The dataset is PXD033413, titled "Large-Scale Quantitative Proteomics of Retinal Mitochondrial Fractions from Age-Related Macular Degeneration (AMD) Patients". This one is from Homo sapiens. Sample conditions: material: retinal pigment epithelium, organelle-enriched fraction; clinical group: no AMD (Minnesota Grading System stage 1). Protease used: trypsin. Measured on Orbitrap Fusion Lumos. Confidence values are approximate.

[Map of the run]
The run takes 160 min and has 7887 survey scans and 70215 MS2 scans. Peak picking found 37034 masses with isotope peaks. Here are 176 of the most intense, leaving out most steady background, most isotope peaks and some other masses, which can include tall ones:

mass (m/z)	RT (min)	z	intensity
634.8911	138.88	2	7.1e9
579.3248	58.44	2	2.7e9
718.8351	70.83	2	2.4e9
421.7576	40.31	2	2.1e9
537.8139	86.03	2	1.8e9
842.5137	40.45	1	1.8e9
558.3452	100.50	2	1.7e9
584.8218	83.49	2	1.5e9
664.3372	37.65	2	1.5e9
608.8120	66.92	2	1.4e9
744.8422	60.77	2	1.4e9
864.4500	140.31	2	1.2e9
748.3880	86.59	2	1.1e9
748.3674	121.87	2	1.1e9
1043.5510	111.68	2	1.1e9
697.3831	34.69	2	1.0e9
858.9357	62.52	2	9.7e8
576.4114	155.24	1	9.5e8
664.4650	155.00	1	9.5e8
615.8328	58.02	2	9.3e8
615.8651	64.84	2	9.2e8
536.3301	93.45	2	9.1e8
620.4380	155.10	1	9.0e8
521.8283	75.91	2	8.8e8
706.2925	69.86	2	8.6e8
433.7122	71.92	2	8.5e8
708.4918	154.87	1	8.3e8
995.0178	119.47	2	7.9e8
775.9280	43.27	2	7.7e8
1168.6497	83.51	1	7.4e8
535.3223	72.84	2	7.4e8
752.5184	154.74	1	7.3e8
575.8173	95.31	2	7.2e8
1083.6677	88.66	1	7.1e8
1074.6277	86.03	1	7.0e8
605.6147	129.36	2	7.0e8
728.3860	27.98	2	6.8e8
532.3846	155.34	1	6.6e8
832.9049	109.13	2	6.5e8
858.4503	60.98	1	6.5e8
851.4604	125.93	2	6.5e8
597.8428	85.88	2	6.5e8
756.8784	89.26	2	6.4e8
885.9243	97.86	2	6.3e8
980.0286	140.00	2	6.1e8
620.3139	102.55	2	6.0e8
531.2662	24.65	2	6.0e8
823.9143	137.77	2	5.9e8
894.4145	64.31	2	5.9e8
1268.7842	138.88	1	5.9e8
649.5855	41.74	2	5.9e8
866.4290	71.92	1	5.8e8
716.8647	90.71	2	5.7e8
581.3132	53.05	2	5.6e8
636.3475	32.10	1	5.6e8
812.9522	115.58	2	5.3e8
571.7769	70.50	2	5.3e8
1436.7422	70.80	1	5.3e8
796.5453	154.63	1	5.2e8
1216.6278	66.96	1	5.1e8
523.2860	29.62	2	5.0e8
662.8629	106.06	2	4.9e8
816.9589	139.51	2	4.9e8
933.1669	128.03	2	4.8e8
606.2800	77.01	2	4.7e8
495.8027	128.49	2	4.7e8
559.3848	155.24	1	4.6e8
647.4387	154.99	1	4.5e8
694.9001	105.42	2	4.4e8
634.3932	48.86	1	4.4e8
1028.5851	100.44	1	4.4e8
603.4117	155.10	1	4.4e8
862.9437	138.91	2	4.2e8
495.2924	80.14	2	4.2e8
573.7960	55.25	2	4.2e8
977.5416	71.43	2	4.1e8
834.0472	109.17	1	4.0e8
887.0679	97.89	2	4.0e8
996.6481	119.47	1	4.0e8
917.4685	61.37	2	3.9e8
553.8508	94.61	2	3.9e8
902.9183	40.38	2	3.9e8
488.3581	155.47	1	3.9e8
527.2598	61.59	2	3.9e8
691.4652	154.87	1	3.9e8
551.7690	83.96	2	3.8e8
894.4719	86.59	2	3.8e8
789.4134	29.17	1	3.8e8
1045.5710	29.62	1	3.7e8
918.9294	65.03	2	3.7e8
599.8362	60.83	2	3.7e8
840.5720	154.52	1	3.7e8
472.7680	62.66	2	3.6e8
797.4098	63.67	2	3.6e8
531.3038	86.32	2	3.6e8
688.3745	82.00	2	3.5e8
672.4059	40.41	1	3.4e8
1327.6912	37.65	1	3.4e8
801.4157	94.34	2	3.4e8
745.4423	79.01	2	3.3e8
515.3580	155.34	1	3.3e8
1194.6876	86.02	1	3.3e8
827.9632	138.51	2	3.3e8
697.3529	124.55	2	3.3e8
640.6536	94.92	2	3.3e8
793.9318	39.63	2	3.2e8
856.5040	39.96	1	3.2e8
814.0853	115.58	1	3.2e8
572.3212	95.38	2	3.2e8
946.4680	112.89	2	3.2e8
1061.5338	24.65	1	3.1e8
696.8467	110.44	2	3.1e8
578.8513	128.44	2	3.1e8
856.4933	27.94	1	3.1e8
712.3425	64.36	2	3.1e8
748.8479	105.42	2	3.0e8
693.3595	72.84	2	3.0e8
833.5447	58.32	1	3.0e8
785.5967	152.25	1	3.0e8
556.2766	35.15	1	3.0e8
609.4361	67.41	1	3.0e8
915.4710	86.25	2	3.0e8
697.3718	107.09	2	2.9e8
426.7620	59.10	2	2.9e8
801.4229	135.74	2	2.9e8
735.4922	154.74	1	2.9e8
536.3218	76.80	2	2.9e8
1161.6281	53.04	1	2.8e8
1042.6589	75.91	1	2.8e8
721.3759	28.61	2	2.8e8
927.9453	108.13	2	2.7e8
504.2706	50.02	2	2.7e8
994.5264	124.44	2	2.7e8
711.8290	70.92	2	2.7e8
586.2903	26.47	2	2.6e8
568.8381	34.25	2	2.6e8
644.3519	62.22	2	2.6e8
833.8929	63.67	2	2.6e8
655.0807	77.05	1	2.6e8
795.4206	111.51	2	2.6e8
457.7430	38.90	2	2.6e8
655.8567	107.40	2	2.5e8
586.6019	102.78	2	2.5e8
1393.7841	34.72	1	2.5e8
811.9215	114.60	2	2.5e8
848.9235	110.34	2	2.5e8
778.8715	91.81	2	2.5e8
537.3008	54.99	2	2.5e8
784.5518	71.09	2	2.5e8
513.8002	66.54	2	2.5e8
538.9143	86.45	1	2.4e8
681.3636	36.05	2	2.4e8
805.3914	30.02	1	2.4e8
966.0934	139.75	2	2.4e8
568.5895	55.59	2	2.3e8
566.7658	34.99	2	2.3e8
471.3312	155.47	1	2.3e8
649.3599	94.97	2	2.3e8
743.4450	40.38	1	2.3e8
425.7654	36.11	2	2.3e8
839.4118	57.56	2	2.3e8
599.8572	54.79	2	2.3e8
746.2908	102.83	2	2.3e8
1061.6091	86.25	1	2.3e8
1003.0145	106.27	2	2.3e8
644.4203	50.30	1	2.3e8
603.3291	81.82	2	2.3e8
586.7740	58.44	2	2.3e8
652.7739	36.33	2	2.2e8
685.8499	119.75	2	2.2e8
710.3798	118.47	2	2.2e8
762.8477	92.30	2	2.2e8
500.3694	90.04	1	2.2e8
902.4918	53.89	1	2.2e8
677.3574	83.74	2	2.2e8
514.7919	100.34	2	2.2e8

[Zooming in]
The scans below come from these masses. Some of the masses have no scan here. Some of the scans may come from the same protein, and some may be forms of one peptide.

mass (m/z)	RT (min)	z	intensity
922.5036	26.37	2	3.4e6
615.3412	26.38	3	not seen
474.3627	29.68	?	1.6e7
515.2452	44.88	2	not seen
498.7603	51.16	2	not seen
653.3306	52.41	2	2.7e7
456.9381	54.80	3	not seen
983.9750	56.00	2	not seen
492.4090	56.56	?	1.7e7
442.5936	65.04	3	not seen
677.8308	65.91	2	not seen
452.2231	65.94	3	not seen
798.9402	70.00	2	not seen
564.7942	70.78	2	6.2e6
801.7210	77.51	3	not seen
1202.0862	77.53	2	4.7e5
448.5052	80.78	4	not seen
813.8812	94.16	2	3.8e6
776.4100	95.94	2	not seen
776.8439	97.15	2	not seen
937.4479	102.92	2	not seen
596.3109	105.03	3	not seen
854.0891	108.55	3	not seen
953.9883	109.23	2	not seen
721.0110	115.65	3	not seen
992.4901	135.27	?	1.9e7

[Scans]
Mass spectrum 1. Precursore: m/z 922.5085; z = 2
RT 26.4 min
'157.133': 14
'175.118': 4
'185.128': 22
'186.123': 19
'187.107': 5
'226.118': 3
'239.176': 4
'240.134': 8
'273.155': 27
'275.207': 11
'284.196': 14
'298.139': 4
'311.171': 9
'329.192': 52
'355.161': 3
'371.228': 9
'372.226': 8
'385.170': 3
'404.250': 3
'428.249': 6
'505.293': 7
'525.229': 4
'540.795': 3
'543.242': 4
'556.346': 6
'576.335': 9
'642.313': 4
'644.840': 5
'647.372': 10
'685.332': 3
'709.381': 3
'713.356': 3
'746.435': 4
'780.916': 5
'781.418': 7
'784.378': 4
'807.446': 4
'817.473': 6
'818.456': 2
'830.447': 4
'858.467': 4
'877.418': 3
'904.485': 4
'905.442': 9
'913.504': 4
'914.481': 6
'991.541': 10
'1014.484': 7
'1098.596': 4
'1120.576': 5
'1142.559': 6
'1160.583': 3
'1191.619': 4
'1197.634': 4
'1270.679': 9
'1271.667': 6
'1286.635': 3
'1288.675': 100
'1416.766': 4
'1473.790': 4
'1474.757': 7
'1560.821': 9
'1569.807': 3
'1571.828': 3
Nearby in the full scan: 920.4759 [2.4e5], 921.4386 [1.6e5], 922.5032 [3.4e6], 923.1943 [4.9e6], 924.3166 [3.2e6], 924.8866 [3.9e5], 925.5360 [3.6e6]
Fragment annotation: 275.21 -> y(2), 404.25 -> y(3), 505.29 -> y(4), 576.34 -> y(5), 647.37 -> y(6), 746.44 -> y(7), 817.47 -> y(8), 991.54 -> y(10), 1120.58 -> y(11), 1191.62 -> y(12), 1288.68 -> y(13), 644.84 -> y(13)++, 1416.77 -> y(14), 1473.79 -> y(15), 1560.82 -> y(16), 780.92 -> y(16)++, 830.45 -> y(17)++, 185.13 -> b(2), 284.20 -> b(3), 371.23 -> b(4), 428.25 -> b(5), 556.35 -> b(6), 1197.63 -> b(13), 1569.81 -> b(17), 157.13 -> a(2), 913.50 -> p-H2O++, 186.12 -> internal-GK, 187.11 -> internal-VS, 273.16 -> internal-SGK, 298.14 -> internal-PAE, 372.23 -> internal-VSGK, 385.17 -> internal-PAES, 543.24 -> internal-PAESSA, 781.42 -> y(16)++ 13C
Rank 1: ALVSGKPAESSAVAATEKK - 0.99

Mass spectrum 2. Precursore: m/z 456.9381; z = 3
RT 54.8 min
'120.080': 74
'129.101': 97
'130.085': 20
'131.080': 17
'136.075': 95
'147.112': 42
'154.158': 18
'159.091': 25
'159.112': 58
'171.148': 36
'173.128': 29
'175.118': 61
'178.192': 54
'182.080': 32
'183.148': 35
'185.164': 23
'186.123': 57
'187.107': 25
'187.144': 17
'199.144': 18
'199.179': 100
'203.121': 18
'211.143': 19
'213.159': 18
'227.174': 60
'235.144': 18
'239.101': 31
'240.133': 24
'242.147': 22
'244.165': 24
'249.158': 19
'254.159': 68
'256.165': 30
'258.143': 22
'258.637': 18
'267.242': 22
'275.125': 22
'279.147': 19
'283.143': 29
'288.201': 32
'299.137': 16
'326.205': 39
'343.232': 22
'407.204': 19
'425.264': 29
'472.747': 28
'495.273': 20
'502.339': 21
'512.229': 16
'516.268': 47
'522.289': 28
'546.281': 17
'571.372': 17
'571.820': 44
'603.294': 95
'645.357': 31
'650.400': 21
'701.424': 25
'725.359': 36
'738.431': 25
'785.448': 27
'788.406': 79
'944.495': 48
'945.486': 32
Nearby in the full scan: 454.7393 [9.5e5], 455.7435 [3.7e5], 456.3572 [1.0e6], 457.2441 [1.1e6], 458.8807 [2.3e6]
Fragment annotation: 175.12 -> y(1), 603.29 -> y(5), 788.41 -> y(7), 944.50 -> y(9), 472.75 -> y(9)++, 522.29 -> y(10)++, 571.82 -> y(11)++, 227.17 -> b(2), 199.18 -> a(2), 256.17 -> internal-VVG
Rank 1: LIVVGVGKPAEMR - 0.99

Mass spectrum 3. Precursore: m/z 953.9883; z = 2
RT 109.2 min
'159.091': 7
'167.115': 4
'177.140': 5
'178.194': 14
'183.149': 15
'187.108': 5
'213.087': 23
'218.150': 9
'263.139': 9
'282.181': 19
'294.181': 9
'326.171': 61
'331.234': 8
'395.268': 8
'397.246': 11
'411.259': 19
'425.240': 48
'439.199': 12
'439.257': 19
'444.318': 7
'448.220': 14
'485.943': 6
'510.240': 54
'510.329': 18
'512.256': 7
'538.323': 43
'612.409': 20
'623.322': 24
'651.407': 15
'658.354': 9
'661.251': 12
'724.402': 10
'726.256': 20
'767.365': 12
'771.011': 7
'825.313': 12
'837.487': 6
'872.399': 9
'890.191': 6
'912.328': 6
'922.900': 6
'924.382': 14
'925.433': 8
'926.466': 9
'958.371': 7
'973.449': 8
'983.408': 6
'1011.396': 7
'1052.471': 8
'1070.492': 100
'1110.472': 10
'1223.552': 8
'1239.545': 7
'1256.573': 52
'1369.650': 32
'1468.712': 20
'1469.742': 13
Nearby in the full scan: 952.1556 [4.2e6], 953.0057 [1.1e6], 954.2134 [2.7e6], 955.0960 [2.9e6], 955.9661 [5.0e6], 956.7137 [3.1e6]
Fragment annotation: 872.40 -> y(7), 973.45 -> y(8), 1070.49 -> y(9), 1256.57 -> y(10), 1369.65 -> y(11), 1468.71 -> y(12), 326.17 -> b(3), 439.26 -> b(4), 538.32 -> b(5), 651.41 -> b(6), 837.49 -> b(7), 1239.55 -> y(10)-NH3, 183.15 -> a(2), 411.26 -> a(4), 510.33 -> a(5), 213.09 -> internal-PD, 425.24 -> internal-PDIV, 724.40 -> internal-PDIVLW, 726.26 -> internal-PTC[+57.0215]HDD, 159.09 -> imm. W
Rank 1: IPDIVLWPTC[+57.0215]HDDVVK - 0.90

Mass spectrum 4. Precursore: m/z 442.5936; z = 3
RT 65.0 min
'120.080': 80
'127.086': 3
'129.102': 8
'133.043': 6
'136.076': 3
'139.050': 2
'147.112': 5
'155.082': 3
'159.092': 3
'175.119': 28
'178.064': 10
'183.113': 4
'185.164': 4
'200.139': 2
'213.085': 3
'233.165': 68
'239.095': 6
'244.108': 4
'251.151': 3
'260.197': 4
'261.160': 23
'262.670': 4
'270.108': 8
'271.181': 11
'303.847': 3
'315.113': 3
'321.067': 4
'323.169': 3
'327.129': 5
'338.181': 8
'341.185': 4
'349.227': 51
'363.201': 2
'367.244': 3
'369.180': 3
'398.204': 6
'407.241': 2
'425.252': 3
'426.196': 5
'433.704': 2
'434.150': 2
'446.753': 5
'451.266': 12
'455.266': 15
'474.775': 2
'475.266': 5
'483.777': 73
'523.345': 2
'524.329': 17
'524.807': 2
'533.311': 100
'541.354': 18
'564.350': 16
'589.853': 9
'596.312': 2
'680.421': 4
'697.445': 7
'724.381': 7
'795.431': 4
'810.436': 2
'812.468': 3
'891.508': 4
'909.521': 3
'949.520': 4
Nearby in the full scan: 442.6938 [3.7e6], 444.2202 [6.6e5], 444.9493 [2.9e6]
Fragment annotation: 175.12 -> y(1), 541.35 -> y(4), 271.18 -> y(4)++, 697.45 -> y(6), 349.23 -> y(6)++, 812.47 -> y(7), 909.52 -> y(8), 455.27 -> y(8)++, 483.78 -> y(9)++, 533.31 -> y(10)++, 589.85 -> y(11)++, 261.16 -> b(2), 523.35 -> y(4)-H2O, 524.33 -> y(4)-NH3, 262.67 -> y(4)-NH3++, 680.42 -> y(6)-NH3, 891.51 -> y(8)-H2O, 446.75 -> y(8)-NH3++, 949.52 -> y(9)-NH3, 474.78 -> y(9)-H2O++, 475.27 -> y(9)-NH3++, 233.17 -> a(2), 127.09 -> internal-GP-CO, 155.08 -> internal-GP, 213.09 -> internal-PD, 270.11 -> internal-GPD, 327.13 -> internal-GPDG, 367.24 -> internal-PLR, 120.08 -> imm. F
Rank 1: FLVGPDGVPLRR - 0.99

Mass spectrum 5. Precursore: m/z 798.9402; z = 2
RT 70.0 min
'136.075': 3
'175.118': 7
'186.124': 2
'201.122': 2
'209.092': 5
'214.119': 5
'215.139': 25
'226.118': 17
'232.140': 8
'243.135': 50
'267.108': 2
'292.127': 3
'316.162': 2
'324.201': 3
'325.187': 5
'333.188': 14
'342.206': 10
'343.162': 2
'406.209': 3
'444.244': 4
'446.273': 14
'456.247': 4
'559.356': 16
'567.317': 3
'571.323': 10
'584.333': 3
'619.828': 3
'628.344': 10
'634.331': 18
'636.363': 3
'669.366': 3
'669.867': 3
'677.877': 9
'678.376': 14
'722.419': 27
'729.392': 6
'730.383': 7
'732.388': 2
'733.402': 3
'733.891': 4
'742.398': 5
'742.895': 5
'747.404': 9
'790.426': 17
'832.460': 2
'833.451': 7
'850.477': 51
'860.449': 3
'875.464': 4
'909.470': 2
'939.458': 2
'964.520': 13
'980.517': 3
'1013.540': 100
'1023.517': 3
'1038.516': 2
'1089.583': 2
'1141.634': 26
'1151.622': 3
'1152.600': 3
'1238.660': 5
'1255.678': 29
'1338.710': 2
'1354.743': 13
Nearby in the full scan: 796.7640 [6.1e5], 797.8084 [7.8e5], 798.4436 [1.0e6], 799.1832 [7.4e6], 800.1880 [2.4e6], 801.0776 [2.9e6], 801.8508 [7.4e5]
Fragment annotation: 175.12 -> y(1), 232.14 -> y(2), 333.19 -> y(3), 446.27 -> y(4), 559.36 -> y(5), 722.42 -> y(6), 850.48 -> y(7), 1013.54 -> y(8), 1141.63 -> y(9), 571.32 -> y(9)++, 1255.68 -> y(10), 628.34 -> y(10)++, 1354.74 -> y(11), 677.88 -> y(11)++, 742.40 -> y(12)++, 243.14 -> b(2), 342.21 -> b(3), 456.25 -> b(4), 584.33 -> b(5), 747.40 -> b(6), 875.46 -> b(7), 1038.52 -> b(8), 1151.62 -> b(9), 316.16 -> y(3)-NH3, 832.46 -> y(7)-H2O, 833.45 -> y(7)-NH3, 1238.66 -> y(10)-NH3, 619.83 -> y(10)-NH3++, 669.37 -> y(11)-NH3++, 733.40 -> y(12)-H2O++, 733.89 -> y(12)-NH3++, 567.32 -> b(5)-NH3, 729.39 -> b(6)-H2O, 730.38 -> b(6)-NH3, 215.14 -> a(2), 790.43 -> p-NH3++, 186.12 -> internal-VN-CO, 214.12 -> internal-VN, 292.13 -> internal-YQ, 343.16 -> internal-EVN, 406.21 -> internal-NKY, 136.08 -> imm. Y, 669.87 -> y(11)-NH3++ 13C, 678.38 -> y(11)++ 13C, 742.90 -> y(12)++ 13C
Rank 1: LEVNKYQYLLTGR - 0.99

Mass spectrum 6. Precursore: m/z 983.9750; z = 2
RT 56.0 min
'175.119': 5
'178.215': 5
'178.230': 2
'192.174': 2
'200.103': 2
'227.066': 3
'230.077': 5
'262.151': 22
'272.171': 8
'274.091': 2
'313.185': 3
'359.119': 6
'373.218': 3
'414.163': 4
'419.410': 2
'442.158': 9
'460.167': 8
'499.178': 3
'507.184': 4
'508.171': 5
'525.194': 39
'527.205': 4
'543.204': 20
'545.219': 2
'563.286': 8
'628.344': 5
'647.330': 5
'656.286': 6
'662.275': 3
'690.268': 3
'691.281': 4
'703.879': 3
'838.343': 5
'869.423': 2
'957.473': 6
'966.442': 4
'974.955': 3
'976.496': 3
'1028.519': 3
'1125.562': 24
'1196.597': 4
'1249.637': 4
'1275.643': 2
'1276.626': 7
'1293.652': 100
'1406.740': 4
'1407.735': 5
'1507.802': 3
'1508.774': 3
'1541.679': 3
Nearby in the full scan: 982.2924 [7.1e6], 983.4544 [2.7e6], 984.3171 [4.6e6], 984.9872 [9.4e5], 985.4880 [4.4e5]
Fragment annotation: 175.12 -> y(1), 272.17 -> y(2), 373.22 -> y(3), 628.34 -> y(6), 957.47 -> y(9), 1028.52 -> y(10), 1125.56 -> y(11), 563.29 -> y(11)++, 1196.60 -> y(12), 1293.65 -> y(13), 647.33 -> y(13)++, 1406.74 -> y(14), 703.88 -> y(14)++, 359.12 -> b(3), 460.17 -> b(4), 1275.64 -> y(13)-H2O, 1276.63 -> y(13)-NH3, 227.07 -> b(2)-H2O, 442.16 -> b(4)-H2O, 543.20 -> b(5)-H2O, 656.29 -> b(6)-H2O, 230.08 -> internal-DN, 1407.74 -> y(14) 13C
Rank 1: [+42.0106]-SDNTTLPAPASNQGPTTPR - 0.99

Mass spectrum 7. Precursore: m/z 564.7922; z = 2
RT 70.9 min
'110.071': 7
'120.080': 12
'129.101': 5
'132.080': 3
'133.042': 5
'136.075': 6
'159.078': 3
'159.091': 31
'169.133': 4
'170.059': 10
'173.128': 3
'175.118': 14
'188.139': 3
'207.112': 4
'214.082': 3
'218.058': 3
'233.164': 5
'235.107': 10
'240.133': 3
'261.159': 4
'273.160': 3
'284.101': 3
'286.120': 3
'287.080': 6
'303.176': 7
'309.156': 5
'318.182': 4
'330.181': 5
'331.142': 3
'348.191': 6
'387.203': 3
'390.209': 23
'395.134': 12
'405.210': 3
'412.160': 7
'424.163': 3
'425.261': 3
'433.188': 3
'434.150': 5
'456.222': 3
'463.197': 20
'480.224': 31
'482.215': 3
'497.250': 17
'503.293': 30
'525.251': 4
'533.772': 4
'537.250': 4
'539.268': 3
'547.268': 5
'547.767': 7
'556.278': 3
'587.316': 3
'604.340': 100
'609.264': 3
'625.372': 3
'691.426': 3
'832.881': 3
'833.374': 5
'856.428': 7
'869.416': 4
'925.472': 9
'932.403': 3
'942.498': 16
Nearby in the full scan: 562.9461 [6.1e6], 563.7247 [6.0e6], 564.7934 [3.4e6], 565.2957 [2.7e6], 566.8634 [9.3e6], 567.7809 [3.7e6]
Fragment annotation: 175.12 -> y(1), 303.18 -> y(2), 390.21 -> y(3), 503.29 -> y(4), 604.34 -> y(5), 942.50 -> y(8), 284.10 -> b(2), 412.16 -> b(3), 525.25 -> b(4), 587.32 -> y(5)-NH3, 925.47 -> y(8)-NH3, 395.13 -> b(3)-NH3, 609.26 -> b(5)-NH3, 497.25 -> a(4), 556.28 -> p-NH3++, 159.09 -> imm. W
Rank 1: WD[-18.0106]QLTLSQR - 0.90

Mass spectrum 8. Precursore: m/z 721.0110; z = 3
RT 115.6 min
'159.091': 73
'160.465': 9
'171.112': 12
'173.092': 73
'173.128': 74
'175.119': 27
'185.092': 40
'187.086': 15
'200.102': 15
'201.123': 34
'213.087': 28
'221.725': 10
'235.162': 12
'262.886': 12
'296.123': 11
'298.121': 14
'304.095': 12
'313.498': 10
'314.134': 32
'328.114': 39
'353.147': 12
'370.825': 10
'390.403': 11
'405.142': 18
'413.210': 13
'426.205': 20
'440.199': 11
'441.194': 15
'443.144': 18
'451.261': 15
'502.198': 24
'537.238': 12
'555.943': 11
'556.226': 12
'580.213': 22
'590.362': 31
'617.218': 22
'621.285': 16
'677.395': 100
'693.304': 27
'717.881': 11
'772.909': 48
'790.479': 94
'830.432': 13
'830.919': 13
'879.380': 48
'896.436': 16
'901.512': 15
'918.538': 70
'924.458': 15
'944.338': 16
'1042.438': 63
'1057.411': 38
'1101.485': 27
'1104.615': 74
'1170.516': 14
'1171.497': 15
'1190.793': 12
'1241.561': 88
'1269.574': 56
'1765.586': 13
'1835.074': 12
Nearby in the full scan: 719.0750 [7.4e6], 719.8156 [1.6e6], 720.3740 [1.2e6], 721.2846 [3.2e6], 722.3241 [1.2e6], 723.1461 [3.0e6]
Fragment annotation: 175.12 -> y(1), 590.36 -> y(5), 677.40 -> y(6), 790.48 -> y(7), 918.54 -> y(8), 1104.62 -> y(9), 772.91 -> y(13)++, 830.43 -> y(14)++, 924.46 -> y(16)++, 213.09 -> b(2), 314.13 -> b(3), 502.20 -> b(5), 617.22 -> b(6), 944.34 -> b(9), 1057.41 -> b(10), 901.51 -> y(8)-NH3, 451.26 -> y(8)-NH3++, 296.12 -> b(3)-H2O, 353.15 -> b(4)-H2O, 185.09 -> a(2), 173.13 -> internal-LS-CO, 201.12 -> internal-LS, 304.10 -> internal-GMD, 328.11 -> internal-DPD, 405.14 -> internal-TGMD, 443.14 -> internal-DPDD, 159.09 -> imm. W
Rank 1: DPTGMDPDDIWQLSSSLKR - 0.98

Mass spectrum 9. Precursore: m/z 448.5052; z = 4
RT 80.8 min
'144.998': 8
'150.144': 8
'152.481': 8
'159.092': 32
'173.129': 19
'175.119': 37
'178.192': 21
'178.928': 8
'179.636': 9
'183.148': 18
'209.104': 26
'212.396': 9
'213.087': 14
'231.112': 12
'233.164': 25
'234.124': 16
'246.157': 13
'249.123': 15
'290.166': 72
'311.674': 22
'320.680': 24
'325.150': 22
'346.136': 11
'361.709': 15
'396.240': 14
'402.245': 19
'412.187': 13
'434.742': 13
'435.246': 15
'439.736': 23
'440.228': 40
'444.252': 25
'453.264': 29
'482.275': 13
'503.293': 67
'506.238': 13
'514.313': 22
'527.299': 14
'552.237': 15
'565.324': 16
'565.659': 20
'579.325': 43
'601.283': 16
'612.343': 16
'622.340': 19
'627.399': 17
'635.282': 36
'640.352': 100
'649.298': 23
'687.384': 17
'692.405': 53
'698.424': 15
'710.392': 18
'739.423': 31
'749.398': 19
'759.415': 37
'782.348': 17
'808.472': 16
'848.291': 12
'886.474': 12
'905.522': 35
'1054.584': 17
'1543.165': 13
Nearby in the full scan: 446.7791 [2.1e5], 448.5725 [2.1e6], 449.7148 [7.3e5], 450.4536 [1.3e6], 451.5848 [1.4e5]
Fragment annotation: 175.12 -> y(1), 402.25 -> y(3), 503.29 -> y(4), 640.35 -> y(5), 320.68 -> y(5)++, 739.42 -> y(6), 565.32 -> y(14)+++, 579.33 -> b(5), 290.17 -> b(5)++, 692.41 -> b(6), 396.24 -> b(7)++, 905.52 -> b(8), 453.26 -> b(8)++, 622.34 -> y(5)-H2O, 311.67 -> y(5)-H2O++, 434.74 -> y(7)-H2O++, 183.15 -> a(2), 444.25 -> p-NH3++++, 213.09 -> internal-PD, 482.28 -> internal-IRPD, 435.25 -> y(7)-H2O++ 13C, 565.66 -> y(14)+++ 13C
Rank 1: PIRPDIVNFVHTNLR - 0.99

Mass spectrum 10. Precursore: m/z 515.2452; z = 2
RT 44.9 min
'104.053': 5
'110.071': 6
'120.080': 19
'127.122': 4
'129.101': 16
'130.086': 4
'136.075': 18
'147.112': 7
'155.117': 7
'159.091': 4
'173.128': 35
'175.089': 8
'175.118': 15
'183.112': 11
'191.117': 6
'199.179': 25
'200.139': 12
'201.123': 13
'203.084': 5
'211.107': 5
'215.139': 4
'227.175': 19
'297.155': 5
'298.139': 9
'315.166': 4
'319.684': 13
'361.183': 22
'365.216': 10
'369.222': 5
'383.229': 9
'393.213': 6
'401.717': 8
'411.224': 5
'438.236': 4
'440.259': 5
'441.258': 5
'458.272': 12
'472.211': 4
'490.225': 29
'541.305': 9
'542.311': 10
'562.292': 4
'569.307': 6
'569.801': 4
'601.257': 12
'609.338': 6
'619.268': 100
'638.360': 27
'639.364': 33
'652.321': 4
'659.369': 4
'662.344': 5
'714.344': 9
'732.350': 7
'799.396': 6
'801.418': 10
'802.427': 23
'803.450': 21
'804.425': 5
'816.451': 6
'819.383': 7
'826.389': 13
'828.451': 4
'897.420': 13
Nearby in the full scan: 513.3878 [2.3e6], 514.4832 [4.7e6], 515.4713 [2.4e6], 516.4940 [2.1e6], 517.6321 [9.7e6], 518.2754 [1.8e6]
Fragment annotation: 175.12 -> y(1), 361.18 -> y(3), 490.23 -> y(4), 619.27 -> y(5), 732.35 -> y(6), 819.38 -> y(7), 211.11 -> b(2), 298.14 -> b(3), 411.22 -> b(4), 472.21 -> y(4)-H2O, 601.26 -> y(5)-H2O, 714.34 -> y(6)-H2O, 393.21 -> b(4)-H2O, 183.11 -> a(2), 383.23 -> a(4)
Rank 1: [-17.0265]-QVSIEEGER - 0.99
Probable second peptide in the scan: IIYPTAPPR/2 at m/z 514.30, with 227.18 -> b(2), 369.22 -> y(3), 440.26 -> y(4), 541.31 -> y(5), 638.36 -> y(6), 801.42 -> y(7)

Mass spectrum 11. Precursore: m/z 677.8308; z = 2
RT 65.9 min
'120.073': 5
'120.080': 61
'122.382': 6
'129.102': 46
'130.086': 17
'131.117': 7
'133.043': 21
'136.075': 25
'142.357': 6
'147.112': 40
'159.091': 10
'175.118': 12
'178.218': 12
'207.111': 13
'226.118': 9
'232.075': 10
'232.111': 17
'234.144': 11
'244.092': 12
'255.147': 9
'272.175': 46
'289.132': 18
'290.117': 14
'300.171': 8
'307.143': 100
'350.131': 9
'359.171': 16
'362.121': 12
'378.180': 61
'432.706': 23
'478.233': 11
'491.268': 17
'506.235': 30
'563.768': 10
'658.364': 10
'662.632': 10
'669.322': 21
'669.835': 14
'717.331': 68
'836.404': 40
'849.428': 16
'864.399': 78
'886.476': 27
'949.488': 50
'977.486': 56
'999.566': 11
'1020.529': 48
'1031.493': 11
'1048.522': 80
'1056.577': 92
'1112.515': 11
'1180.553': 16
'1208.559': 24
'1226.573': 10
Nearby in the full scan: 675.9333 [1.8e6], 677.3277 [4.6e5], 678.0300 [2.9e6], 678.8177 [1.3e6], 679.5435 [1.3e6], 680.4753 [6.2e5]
Fragment annotation: 147.11 -> y(1), 307.14 -> y(2), 378.18 -> y(3), 491.27 -> y(4), 849.43 -> y(7), 359.17 -> b(3), 506.24 -> b(4), 717.33 -> b(6), 864.40 -> b(7), 432.71 -> b(7)++, 977.49 -> b(8), 1048.52 -> b(9), 1208.56 -> b(10), 129.10 -> y(1)-H2O, 130.09 -> y(1)-NH3, 289.13 -> y(2)-H2O, 290.12 -> y(2)-NH3, 1180.55 -> y(10)-H2O, 1031.49 -> b(9)-NH3, 836.40 -> a(7), 949.49 -> a(8), 1020.53 -> a(9), 669.32 -> p-NH3++, 232.08 -> internal-AC[+57.0215], 120.08 -> imm. F, 133.04 -> imm. C(cam)
Rank 1: RDSFPNFLAC[+57.0215]K - 0.99

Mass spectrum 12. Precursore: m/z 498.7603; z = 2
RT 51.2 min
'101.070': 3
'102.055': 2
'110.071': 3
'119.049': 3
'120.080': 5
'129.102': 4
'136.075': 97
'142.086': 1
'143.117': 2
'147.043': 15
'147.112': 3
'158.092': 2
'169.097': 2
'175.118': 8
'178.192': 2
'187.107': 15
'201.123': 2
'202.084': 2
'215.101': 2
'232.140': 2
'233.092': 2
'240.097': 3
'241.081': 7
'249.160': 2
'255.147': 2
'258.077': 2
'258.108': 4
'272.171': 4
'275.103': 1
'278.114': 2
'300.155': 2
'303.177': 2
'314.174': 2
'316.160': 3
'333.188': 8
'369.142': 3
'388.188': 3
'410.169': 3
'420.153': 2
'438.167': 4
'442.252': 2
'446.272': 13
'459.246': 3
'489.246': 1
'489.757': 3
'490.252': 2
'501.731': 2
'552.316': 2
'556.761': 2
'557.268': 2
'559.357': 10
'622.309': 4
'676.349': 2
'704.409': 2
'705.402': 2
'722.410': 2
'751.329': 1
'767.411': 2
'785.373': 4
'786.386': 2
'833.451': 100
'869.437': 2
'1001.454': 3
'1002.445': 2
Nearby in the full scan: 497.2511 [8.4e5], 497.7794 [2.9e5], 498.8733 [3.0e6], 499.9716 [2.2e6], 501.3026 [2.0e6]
Compared with scan 5, the neutral mass is about 600.36 Da lighter. The peaks in common include scan 5's y(1), y(2), y(3), y(4) and y(5). Shifted by that mass: scan 5's b(7) to 275.10 (b(2) here), b(8) to 438.17 (b(3) here).
Fragment annotation: 175.12 -> y(1), 232.14 -> y(2), 333.19 -> y(3), 446.27 -> y(4), 559.36 -> y(5), 833.45 -> y(7), 275.10 -> b(2), 438.17 -> b(3), 158.09 -> y(1)-NH3, 316.16 -> y(3)-NH3, 704.41 -> y(6)-H2O, 258.08 -> b(2)-NH3, 420.15 -> b(3)-H2O, 410.17 -> a(3), 489.76 -> p-H2O++, 490.25 -> p-NH3++, 388.19 -> internal-Q[-17.0265]YL, 136.08 -> imm. Y
Rank 1: YQ[-17.0265]YLLTGR - 0.70

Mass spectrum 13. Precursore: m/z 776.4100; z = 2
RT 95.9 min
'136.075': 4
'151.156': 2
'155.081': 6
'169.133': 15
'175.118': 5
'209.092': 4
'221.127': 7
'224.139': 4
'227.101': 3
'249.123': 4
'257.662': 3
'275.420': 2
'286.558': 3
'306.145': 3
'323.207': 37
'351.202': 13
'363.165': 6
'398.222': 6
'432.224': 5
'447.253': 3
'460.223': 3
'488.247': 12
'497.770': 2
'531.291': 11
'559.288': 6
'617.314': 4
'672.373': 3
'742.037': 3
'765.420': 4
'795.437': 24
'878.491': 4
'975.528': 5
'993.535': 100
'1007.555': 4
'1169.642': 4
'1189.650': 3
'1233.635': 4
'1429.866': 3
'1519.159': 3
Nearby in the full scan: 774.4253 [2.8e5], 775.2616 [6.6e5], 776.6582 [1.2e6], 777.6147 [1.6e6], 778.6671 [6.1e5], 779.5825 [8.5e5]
Fragment annotation: 175.12 -> y(1), 488.25 -> y(4), 795.44 -> y(7), 398.22 -> y(7)++, 993.54 -> y(9), 1189.65 -> y(11), 672.37 -> y(13)++, 209.09 -> b(2), 306.15 -> b(3), 363.17 -> b(4), 460.22 -> b(5), 559.29 -> b(6), 975.53 -> y(9)-H2O, 432.22 -> a(5), 531.29 -> a(6), 155.08 -> internal-PG, 351.20 -> internal-PGPV
Rank 1: [-17.0265]-QPPGPVPTPPLPSER - 0.99

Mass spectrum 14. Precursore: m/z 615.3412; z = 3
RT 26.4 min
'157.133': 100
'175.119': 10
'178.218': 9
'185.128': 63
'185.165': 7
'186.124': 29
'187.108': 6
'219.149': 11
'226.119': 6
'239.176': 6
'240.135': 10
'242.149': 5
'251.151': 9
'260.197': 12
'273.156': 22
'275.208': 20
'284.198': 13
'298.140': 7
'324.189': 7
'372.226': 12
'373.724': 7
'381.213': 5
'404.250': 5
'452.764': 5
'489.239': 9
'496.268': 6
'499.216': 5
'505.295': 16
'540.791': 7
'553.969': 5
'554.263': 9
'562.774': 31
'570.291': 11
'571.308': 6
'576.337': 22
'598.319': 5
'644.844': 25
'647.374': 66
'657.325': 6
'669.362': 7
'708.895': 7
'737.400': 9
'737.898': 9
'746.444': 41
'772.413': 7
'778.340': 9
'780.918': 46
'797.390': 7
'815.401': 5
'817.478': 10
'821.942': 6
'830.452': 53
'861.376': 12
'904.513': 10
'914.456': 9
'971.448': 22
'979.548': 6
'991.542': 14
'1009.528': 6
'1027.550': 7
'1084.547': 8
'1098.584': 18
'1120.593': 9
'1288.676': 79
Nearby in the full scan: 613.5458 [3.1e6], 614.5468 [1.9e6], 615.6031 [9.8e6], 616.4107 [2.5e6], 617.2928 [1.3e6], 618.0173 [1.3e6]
Same neutral mass as scan 1, at another charge and at about the same time. Recurring here: scan 1's y(7), y(8), y(10), y(11), y(13), y(13)++, y(16)++ and y(17)++.
Fragment annotation: 275.21 -> y(2), 404.25 -> y(3), 505.30 -> y(4), 576.34 -> y(5), 647.37 -> y(6), 324.19 -> y(6)++, 746.44 -> y(7), 373.72 -> y(7)++, 817.48 -> y(8), 904.51 -> y(9), 452.76 -> y(9)++, 991.54 -> y(10), 1120.59 -> y(11), 1288.68 -> y(13), 644.84 -> y(13)++, 708.90 -> y(14)++, 737.40 -> y(15)++, 780.92 -> y(16)++, 830.45 -> y(17)++, 553.97 -> y(17)+++, 185.13 -> b(2), 284.20 -> b(3), 1027.55 -> b(11), 1098.58 -> b(12), 772.41 -> y(16)-NH3++, 821.94 -> y(17)-NH3++, 1009.53 -> b(11)-H2O, 540.79 -> b(12)-H2O++, 157.13 -> a(2), 186.12 -> internal-GK, 187.11 -> internal-VS, 242.15 -> internal-AVA, 273.16 -> internal-SGK, 298.14 -> internal-PAE, 372.23 -> internal-VSGK, 737.90 -> y(15)++ 13C
Rank 1: ALVSGKPAESSAVAATEKK - 0.99

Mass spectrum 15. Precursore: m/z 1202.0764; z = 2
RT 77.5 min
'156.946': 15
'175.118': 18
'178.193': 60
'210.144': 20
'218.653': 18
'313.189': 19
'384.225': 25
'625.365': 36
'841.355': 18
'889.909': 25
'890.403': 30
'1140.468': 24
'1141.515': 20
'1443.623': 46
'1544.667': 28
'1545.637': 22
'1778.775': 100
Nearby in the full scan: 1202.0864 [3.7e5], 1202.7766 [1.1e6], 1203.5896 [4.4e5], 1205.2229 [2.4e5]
Fragment annotation: 175.12 -> y(1), 1140.47 -> y(10), 1443.62 -> y(13), 1544.67 -> y(14), 1778.78 -> y(16), 889.91 -> y(16)++, 313.19 -> b(3), 384.23 -> b(4), 625.37 -> b(6), 890.40 -> y(16)++ 13C
Rank 1: LQAAQLPHTGVFGQSFSC[+57.0215]PSDR - 0.90

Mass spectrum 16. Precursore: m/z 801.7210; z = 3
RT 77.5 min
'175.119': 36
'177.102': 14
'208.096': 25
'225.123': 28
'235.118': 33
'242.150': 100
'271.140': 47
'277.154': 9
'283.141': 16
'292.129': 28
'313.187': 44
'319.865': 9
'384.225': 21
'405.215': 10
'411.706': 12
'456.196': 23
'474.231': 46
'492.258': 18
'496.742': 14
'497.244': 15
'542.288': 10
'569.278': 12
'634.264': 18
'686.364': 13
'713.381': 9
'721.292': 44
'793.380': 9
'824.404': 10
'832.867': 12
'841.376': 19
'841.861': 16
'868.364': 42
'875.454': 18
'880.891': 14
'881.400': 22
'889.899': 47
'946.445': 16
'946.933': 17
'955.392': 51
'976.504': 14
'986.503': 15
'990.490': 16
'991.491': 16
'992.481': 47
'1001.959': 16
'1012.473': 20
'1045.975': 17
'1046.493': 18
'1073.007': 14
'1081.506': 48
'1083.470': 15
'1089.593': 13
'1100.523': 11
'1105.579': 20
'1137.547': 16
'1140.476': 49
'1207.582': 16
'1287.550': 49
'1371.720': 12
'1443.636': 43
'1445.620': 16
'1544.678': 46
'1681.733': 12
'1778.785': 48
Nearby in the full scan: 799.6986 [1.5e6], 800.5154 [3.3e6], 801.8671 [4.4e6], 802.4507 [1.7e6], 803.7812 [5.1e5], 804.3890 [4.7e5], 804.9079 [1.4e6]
Same neutral mass as scan 15, at another charge and at about the same time. The peaks in common include that scan's b(3), b(4), y(1), y(10), y(13), y(14), y(16) and y(16)++.
Fragment annotation: 175.12 -> y(1), 474.23 -> y(4), 634.26 -> y(5), 721.29 -> y(6), 868.36 -> y(7), 955.39 -> y(8), 1140.48 -> y(10), 1287.55 -> y(11), 1443.64 -> y(13), 1544.68 -> y(14), 1681.73 -> y(15), 841.38 -> y(15)++, 1778.79 -> y(16), 889.90 -> y(16)++, 946.45 -> y(17)++, 1045.98 -> y(19)++, 1081.51 -> y(20)++, 242.15 -> b(2), 313.19 -> b(3), 384.23 -> b(4), 832.87 -> y(15)-NH3++, 880.89 -> y(16)-H2O++, 1001.96 -> y(18)-NH3++, 1073.01 -> y(20)-NH3++, 225.12 -> b(2)-NH3, 235.12 -> internal-PH, 271.14 -> internal-QAA, 405.22 -> internal-TGVF, 492.26 -> internal-PHTGV, 881.40 -> y(16)-H2O++ 13C
Rank 1: LQAAQLPHTGVFGQSFSC[+57.0215]PSDR - 0.99

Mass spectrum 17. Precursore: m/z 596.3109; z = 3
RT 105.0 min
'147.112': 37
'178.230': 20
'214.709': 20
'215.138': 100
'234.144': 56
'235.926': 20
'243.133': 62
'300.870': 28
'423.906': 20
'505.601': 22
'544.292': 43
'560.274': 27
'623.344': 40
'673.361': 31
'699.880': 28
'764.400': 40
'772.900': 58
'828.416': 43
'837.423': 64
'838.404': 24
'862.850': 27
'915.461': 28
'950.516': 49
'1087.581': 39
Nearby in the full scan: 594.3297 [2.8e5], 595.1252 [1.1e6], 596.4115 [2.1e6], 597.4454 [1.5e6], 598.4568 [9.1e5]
Fragment annotation: 147.11 -> y(1), 234.14 -> y(2), 623.34 -> y(5), 950.52 -> y(8), 1087.58 -> y(9), 544.29 -> y(9)++, 772.90 -> y(13)++, 243.13 -> b(2), 828.42 -> y(14)-H2O++, 215.14 -> a(2)
Rank 1: IEEQSLHDVLFELSK - 0.90

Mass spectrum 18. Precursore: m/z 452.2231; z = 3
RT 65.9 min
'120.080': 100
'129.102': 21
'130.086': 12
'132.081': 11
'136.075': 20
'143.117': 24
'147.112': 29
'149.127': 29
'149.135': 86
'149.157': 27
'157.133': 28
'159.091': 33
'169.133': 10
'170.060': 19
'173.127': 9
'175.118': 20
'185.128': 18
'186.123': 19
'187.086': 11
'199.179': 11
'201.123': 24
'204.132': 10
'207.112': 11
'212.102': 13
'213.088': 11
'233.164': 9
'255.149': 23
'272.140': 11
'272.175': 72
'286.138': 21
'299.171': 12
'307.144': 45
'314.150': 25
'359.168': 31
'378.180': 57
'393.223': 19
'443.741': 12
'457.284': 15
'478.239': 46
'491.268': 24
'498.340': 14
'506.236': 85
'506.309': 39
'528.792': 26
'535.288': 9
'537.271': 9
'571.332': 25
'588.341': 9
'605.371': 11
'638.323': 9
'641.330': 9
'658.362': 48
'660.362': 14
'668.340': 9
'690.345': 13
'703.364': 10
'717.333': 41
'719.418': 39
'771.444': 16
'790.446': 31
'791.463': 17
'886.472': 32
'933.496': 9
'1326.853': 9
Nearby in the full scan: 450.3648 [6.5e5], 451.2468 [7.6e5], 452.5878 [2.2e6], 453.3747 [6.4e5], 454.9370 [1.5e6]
The same neutral mass as scan 11, at another charge and at about the same time. The peaks in common include scan 11's b(3), b(4), b(6), y(1), y(2), y(3) and y(4).
Fragment annotation: 147.11 -> y(1), 307.14 -> y(2), 378.18 -> y(3), 491.27 -> y(4), 638.32 -> y(5), 272.14 -> b(2), 359.17 -> b(3), 506.24 -> b(4), 717.33 -> b(6), 129.10 -> y(1)-H2O, 130.09 -> y(1)-NH3, 478.24 -> a(4), 120.08 -> imm. F
Rank 1: RDSFPNFLAC[+57.0215]K - 0.99
Probable second peptide in the scan: LANVLFAR/2 at m/z 452.27, with 175.12 -> y(1), 185.13 -> b(2), 299.17 -> b(3), 393.22 -> y(3), 506.31 -> y(4), 719.42 -> y(6)

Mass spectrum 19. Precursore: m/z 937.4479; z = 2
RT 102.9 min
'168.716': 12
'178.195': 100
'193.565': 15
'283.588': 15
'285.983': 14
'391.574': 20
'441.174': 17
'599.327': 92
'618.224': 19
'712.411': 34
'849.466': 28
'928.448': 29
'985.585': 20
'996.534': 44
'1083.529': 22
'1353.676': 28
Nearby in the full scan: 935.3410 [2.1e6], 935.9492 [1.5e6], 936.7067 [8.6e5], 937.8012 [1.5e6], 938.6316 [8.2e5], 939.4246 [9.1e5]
Fragment annotation: 599.33 -> y(5), 712.41 -> y(6), 849.47 -> y(7), 996.53 -> y(8), 1353.68 -> y(11), 618.22 -> b(5)-H2O, 928.45 -> p-H2O++
Rank 1: EPYMDEIFHLPQAQR - 0.90

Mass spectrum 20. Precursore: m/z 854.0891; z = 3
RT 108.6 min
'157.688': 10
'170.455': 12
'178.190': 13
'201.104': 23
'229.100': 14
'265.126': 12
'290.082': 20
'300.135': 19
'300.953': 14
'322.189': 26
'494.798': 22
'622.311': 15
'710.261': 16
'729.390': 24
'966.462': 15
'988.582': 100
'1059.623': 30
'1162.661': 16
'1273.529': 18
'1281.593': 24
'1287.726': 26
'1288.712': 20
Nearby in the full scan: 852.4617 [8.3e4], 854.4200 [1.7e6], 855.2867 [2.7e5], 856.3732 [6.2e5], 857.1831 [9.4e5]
Fragment annotation: 988.58 -> y(9), 494.80 -> y(9)++, 1059.62 -> y(10), 1287.73 -> y(12), 290.08 -> b(2), 710.26 -> b(6), 201.10 -> internal-PM-CO, 229.10 -> internal-PM
Rank 1: EC[+57.0215]PEGHVVTYTPMAPGNYLIAIK - 0.60

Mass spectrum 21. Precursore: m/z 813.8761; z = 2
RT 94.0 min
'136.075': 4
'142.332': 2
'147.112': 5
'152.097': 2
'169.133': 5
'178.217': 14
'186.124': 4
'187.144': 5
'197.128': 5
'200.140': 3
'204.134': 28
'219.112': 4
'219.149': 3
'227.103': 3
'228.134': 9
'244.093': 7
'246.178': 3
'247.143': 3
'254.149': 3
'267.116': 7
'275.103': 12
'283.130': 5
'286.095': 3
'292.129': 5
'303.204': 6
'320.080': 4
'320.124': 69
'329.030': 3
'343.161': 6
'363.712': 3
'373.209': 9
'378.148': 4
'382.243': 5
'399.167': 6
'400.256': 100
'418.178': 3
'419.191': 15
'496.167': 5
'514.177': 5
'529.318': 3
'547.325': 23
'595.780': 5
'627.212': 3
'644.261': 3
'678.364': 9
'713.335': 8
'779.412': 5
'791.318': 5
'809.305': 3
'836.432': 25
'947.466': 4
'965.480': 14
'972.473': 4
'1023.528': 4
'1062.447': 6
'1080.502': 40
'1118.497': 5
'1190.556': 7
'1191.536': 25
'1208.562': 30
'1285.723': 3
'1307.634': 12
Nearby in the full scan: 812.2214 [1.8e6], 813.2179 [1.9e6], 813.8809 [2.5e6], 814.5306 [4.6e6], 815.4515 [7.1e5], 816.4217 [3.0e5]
Fragment annotation: 147.11 -> y(1), 204.13 -> y(2), 303.20 -> y(3), 400.26 -> y(4), 547.33 -> y(5), 678.36 -> y(6), 779.41 -> y(7), 836.43 -> y(8), 965.48 -> y(9), 1080.50 -> y(10), 1208.56 -> y(11), 1307.63 -> y(12), 320.12 -> b(3), 419.19 -> b(4), 791.32 -> b(7), 186.12 -> y(2)-H2O, 382.24 -> y(4)-H2O, 947.47 -> y(9)-H2O, 1190.56 -> y(11)-H2O, 1191.54 -> y(11)-NH3, 595.78 -> y(11)-H2O++, 644.26 -> b(6)-H2O, 292.13 -> a(3), 169.13 -> internal-PV-CO, 197.13 -> internal-PV, 200.14 -> internal-VQ-CO, 219.15 -> internal-FV-CO, 228.13 -> internal-VQ, 244.09 -> internal-QD, 247.14 -> internal-FV, 254.15 -> internal-PVG, 343.16 -> internal-VQD
Rank 1: DGFVQDEGTMFPVGK - 0.99

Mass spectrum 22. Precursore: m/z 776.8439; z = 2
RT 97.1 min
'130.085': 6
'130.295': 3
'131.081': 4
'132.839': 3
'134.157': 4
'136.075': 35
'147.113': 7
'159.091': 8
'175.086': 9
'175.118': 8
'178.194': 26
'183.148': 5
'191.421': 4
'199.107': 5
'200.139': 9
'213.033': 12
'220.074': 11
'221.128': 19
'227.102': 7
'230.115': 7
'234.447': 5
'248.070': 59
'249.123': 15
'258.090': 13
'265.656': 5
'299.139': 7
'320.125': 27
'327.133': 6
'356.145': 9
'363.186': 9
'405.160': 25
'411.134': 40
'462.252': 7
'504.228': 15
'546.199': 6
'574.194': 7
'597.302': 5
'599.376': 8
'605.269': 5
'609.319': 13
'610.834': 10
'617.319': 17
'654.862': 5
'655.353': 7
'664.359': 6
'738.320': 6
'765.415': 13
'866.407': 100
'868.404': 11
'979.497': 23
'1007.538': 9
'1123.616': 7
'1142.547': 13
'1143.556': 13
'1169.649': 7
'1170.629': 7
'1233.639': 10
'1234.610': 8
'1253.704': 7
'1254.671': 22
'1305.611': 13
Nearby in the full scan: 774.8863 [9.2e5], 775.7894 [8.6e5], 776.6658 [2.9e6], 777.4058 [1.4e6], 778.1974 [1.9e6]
Fragment annotation: 147.11 -> y(1), 363.19 -> y(3), 462.25 -> y(4), 609.32 -> y(5), 866.41 -> y(7), 979.50 -> y(8), 1142.55 -> y(9), 1305.61 -> y(10), 248.07 -> b(2), 411.13 -> b(3), 574.19 -> b(4), 130.09 -> y(1)-NH3, 220.07 -> a(2), 546.20 -> a(4), 258.09 -> internal-PC[+57.0215], 299.14 -> internal-YY-CO, 327.13 -> internal-YY, 405.16 -> internal-PC[+57.0215]F, 504.23 -> internal-PC[+57.0215]FV, 605.27 -> internal-PC[+57.0215]FVT, 136.08 -> imm. Y, 1143.56 -> y(9) 13C
Rank 1: SC[+57.0215]YYLPC[+57.0215]FVTS[+27.9949]K - 0.60; alternatively SC[+57.0215]YYLPC[+57.0215]FVT[+27.9949]SK - 0.30
The peaks do not settle the modification site.

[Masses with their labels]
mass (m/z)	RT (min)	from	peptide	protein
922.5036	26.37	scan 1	ALVSGKPAESSAVAATEKK	NDUFA7
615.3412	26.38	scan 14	ALVSGKPAESSAVAATEKK	NDUFA7
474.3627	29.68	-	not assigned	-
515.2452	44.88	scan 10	[-17.0265]-QVSIEEGER	RAB6A (or a close relative)
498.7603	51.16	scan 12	YQ[-17.0265]YLLTGR (uncertain)	TIMP3, if the peptide is right
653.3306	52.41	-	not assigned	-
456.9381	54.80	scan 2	LIVVGVGKPAEMR	NBEAL1
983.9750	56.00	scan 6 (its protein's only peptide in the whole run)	[+42.0106]-SDNTTLPAPASNQGPTTPR	PDE6H (rests on one peptide)
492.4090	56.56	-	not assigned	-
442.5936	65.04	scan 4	FLVGPDGVPLRR	GPX1
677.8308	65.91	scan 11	RDSFPNFLAC[+57.0215]K	NDUFB7
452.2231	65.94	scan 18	RDSFPNFLAC[+57.0215]K	NDUFB7
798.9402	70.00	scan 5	LEVNKYQYLLTGR	TIMP3
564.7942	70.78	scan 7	WD[-18.0106]QLTLSQR	TIMP3
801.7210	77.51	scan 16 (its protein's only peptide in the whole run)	LQAAQLPHTGVFGQSFSC[+57.0215]PSDR	CD68 (rests on one peptide)
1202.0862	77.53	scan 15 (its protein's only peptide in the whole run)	LQAAQLPHTGVFGQSFSC[+57.0215]PSDR	CD68 (rests on one peptide)
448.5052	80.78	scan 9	PIRPDIVNFVHTNLR	RPL4
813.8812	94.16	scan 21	DGFVQDEGTMFPVGK	C7
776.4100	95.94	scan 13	[-17.0265]-QPPGPVPTPPLPSER	GIT1
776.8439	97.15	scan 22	SC[+57.0215]YYLPC[+57.0215]FVTS[+27.9949]K (site uncertain)	TIMP3
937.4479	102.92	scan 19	EPYMDEIFHLPQAQR	ALG10 (or a close relative)
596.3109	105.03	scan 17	IEEQSLHDVLFELSK	ATP11A
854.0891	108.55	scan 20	EC[+57.0215]PEGHVVTYTPMAPGNYLIAIK (uncertain)	FLNC, if the peptide is right
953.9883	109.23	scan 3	IPDIVLWPTC[+57.0215]HDDVVK	AGPS
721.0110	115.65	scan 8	DPTGMDPDDIWQLSSSLKR	SPCS2
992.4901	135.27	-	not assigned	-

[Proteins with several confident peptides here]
- Scans 5, 7 and 22: 3 peptides of Metalloproteinase inhibitor 3 (TIMP3, P35625). These scans cover residues 95-107, 124-132 and 149-160 of its 211 residues. Scan 12 may belong here too.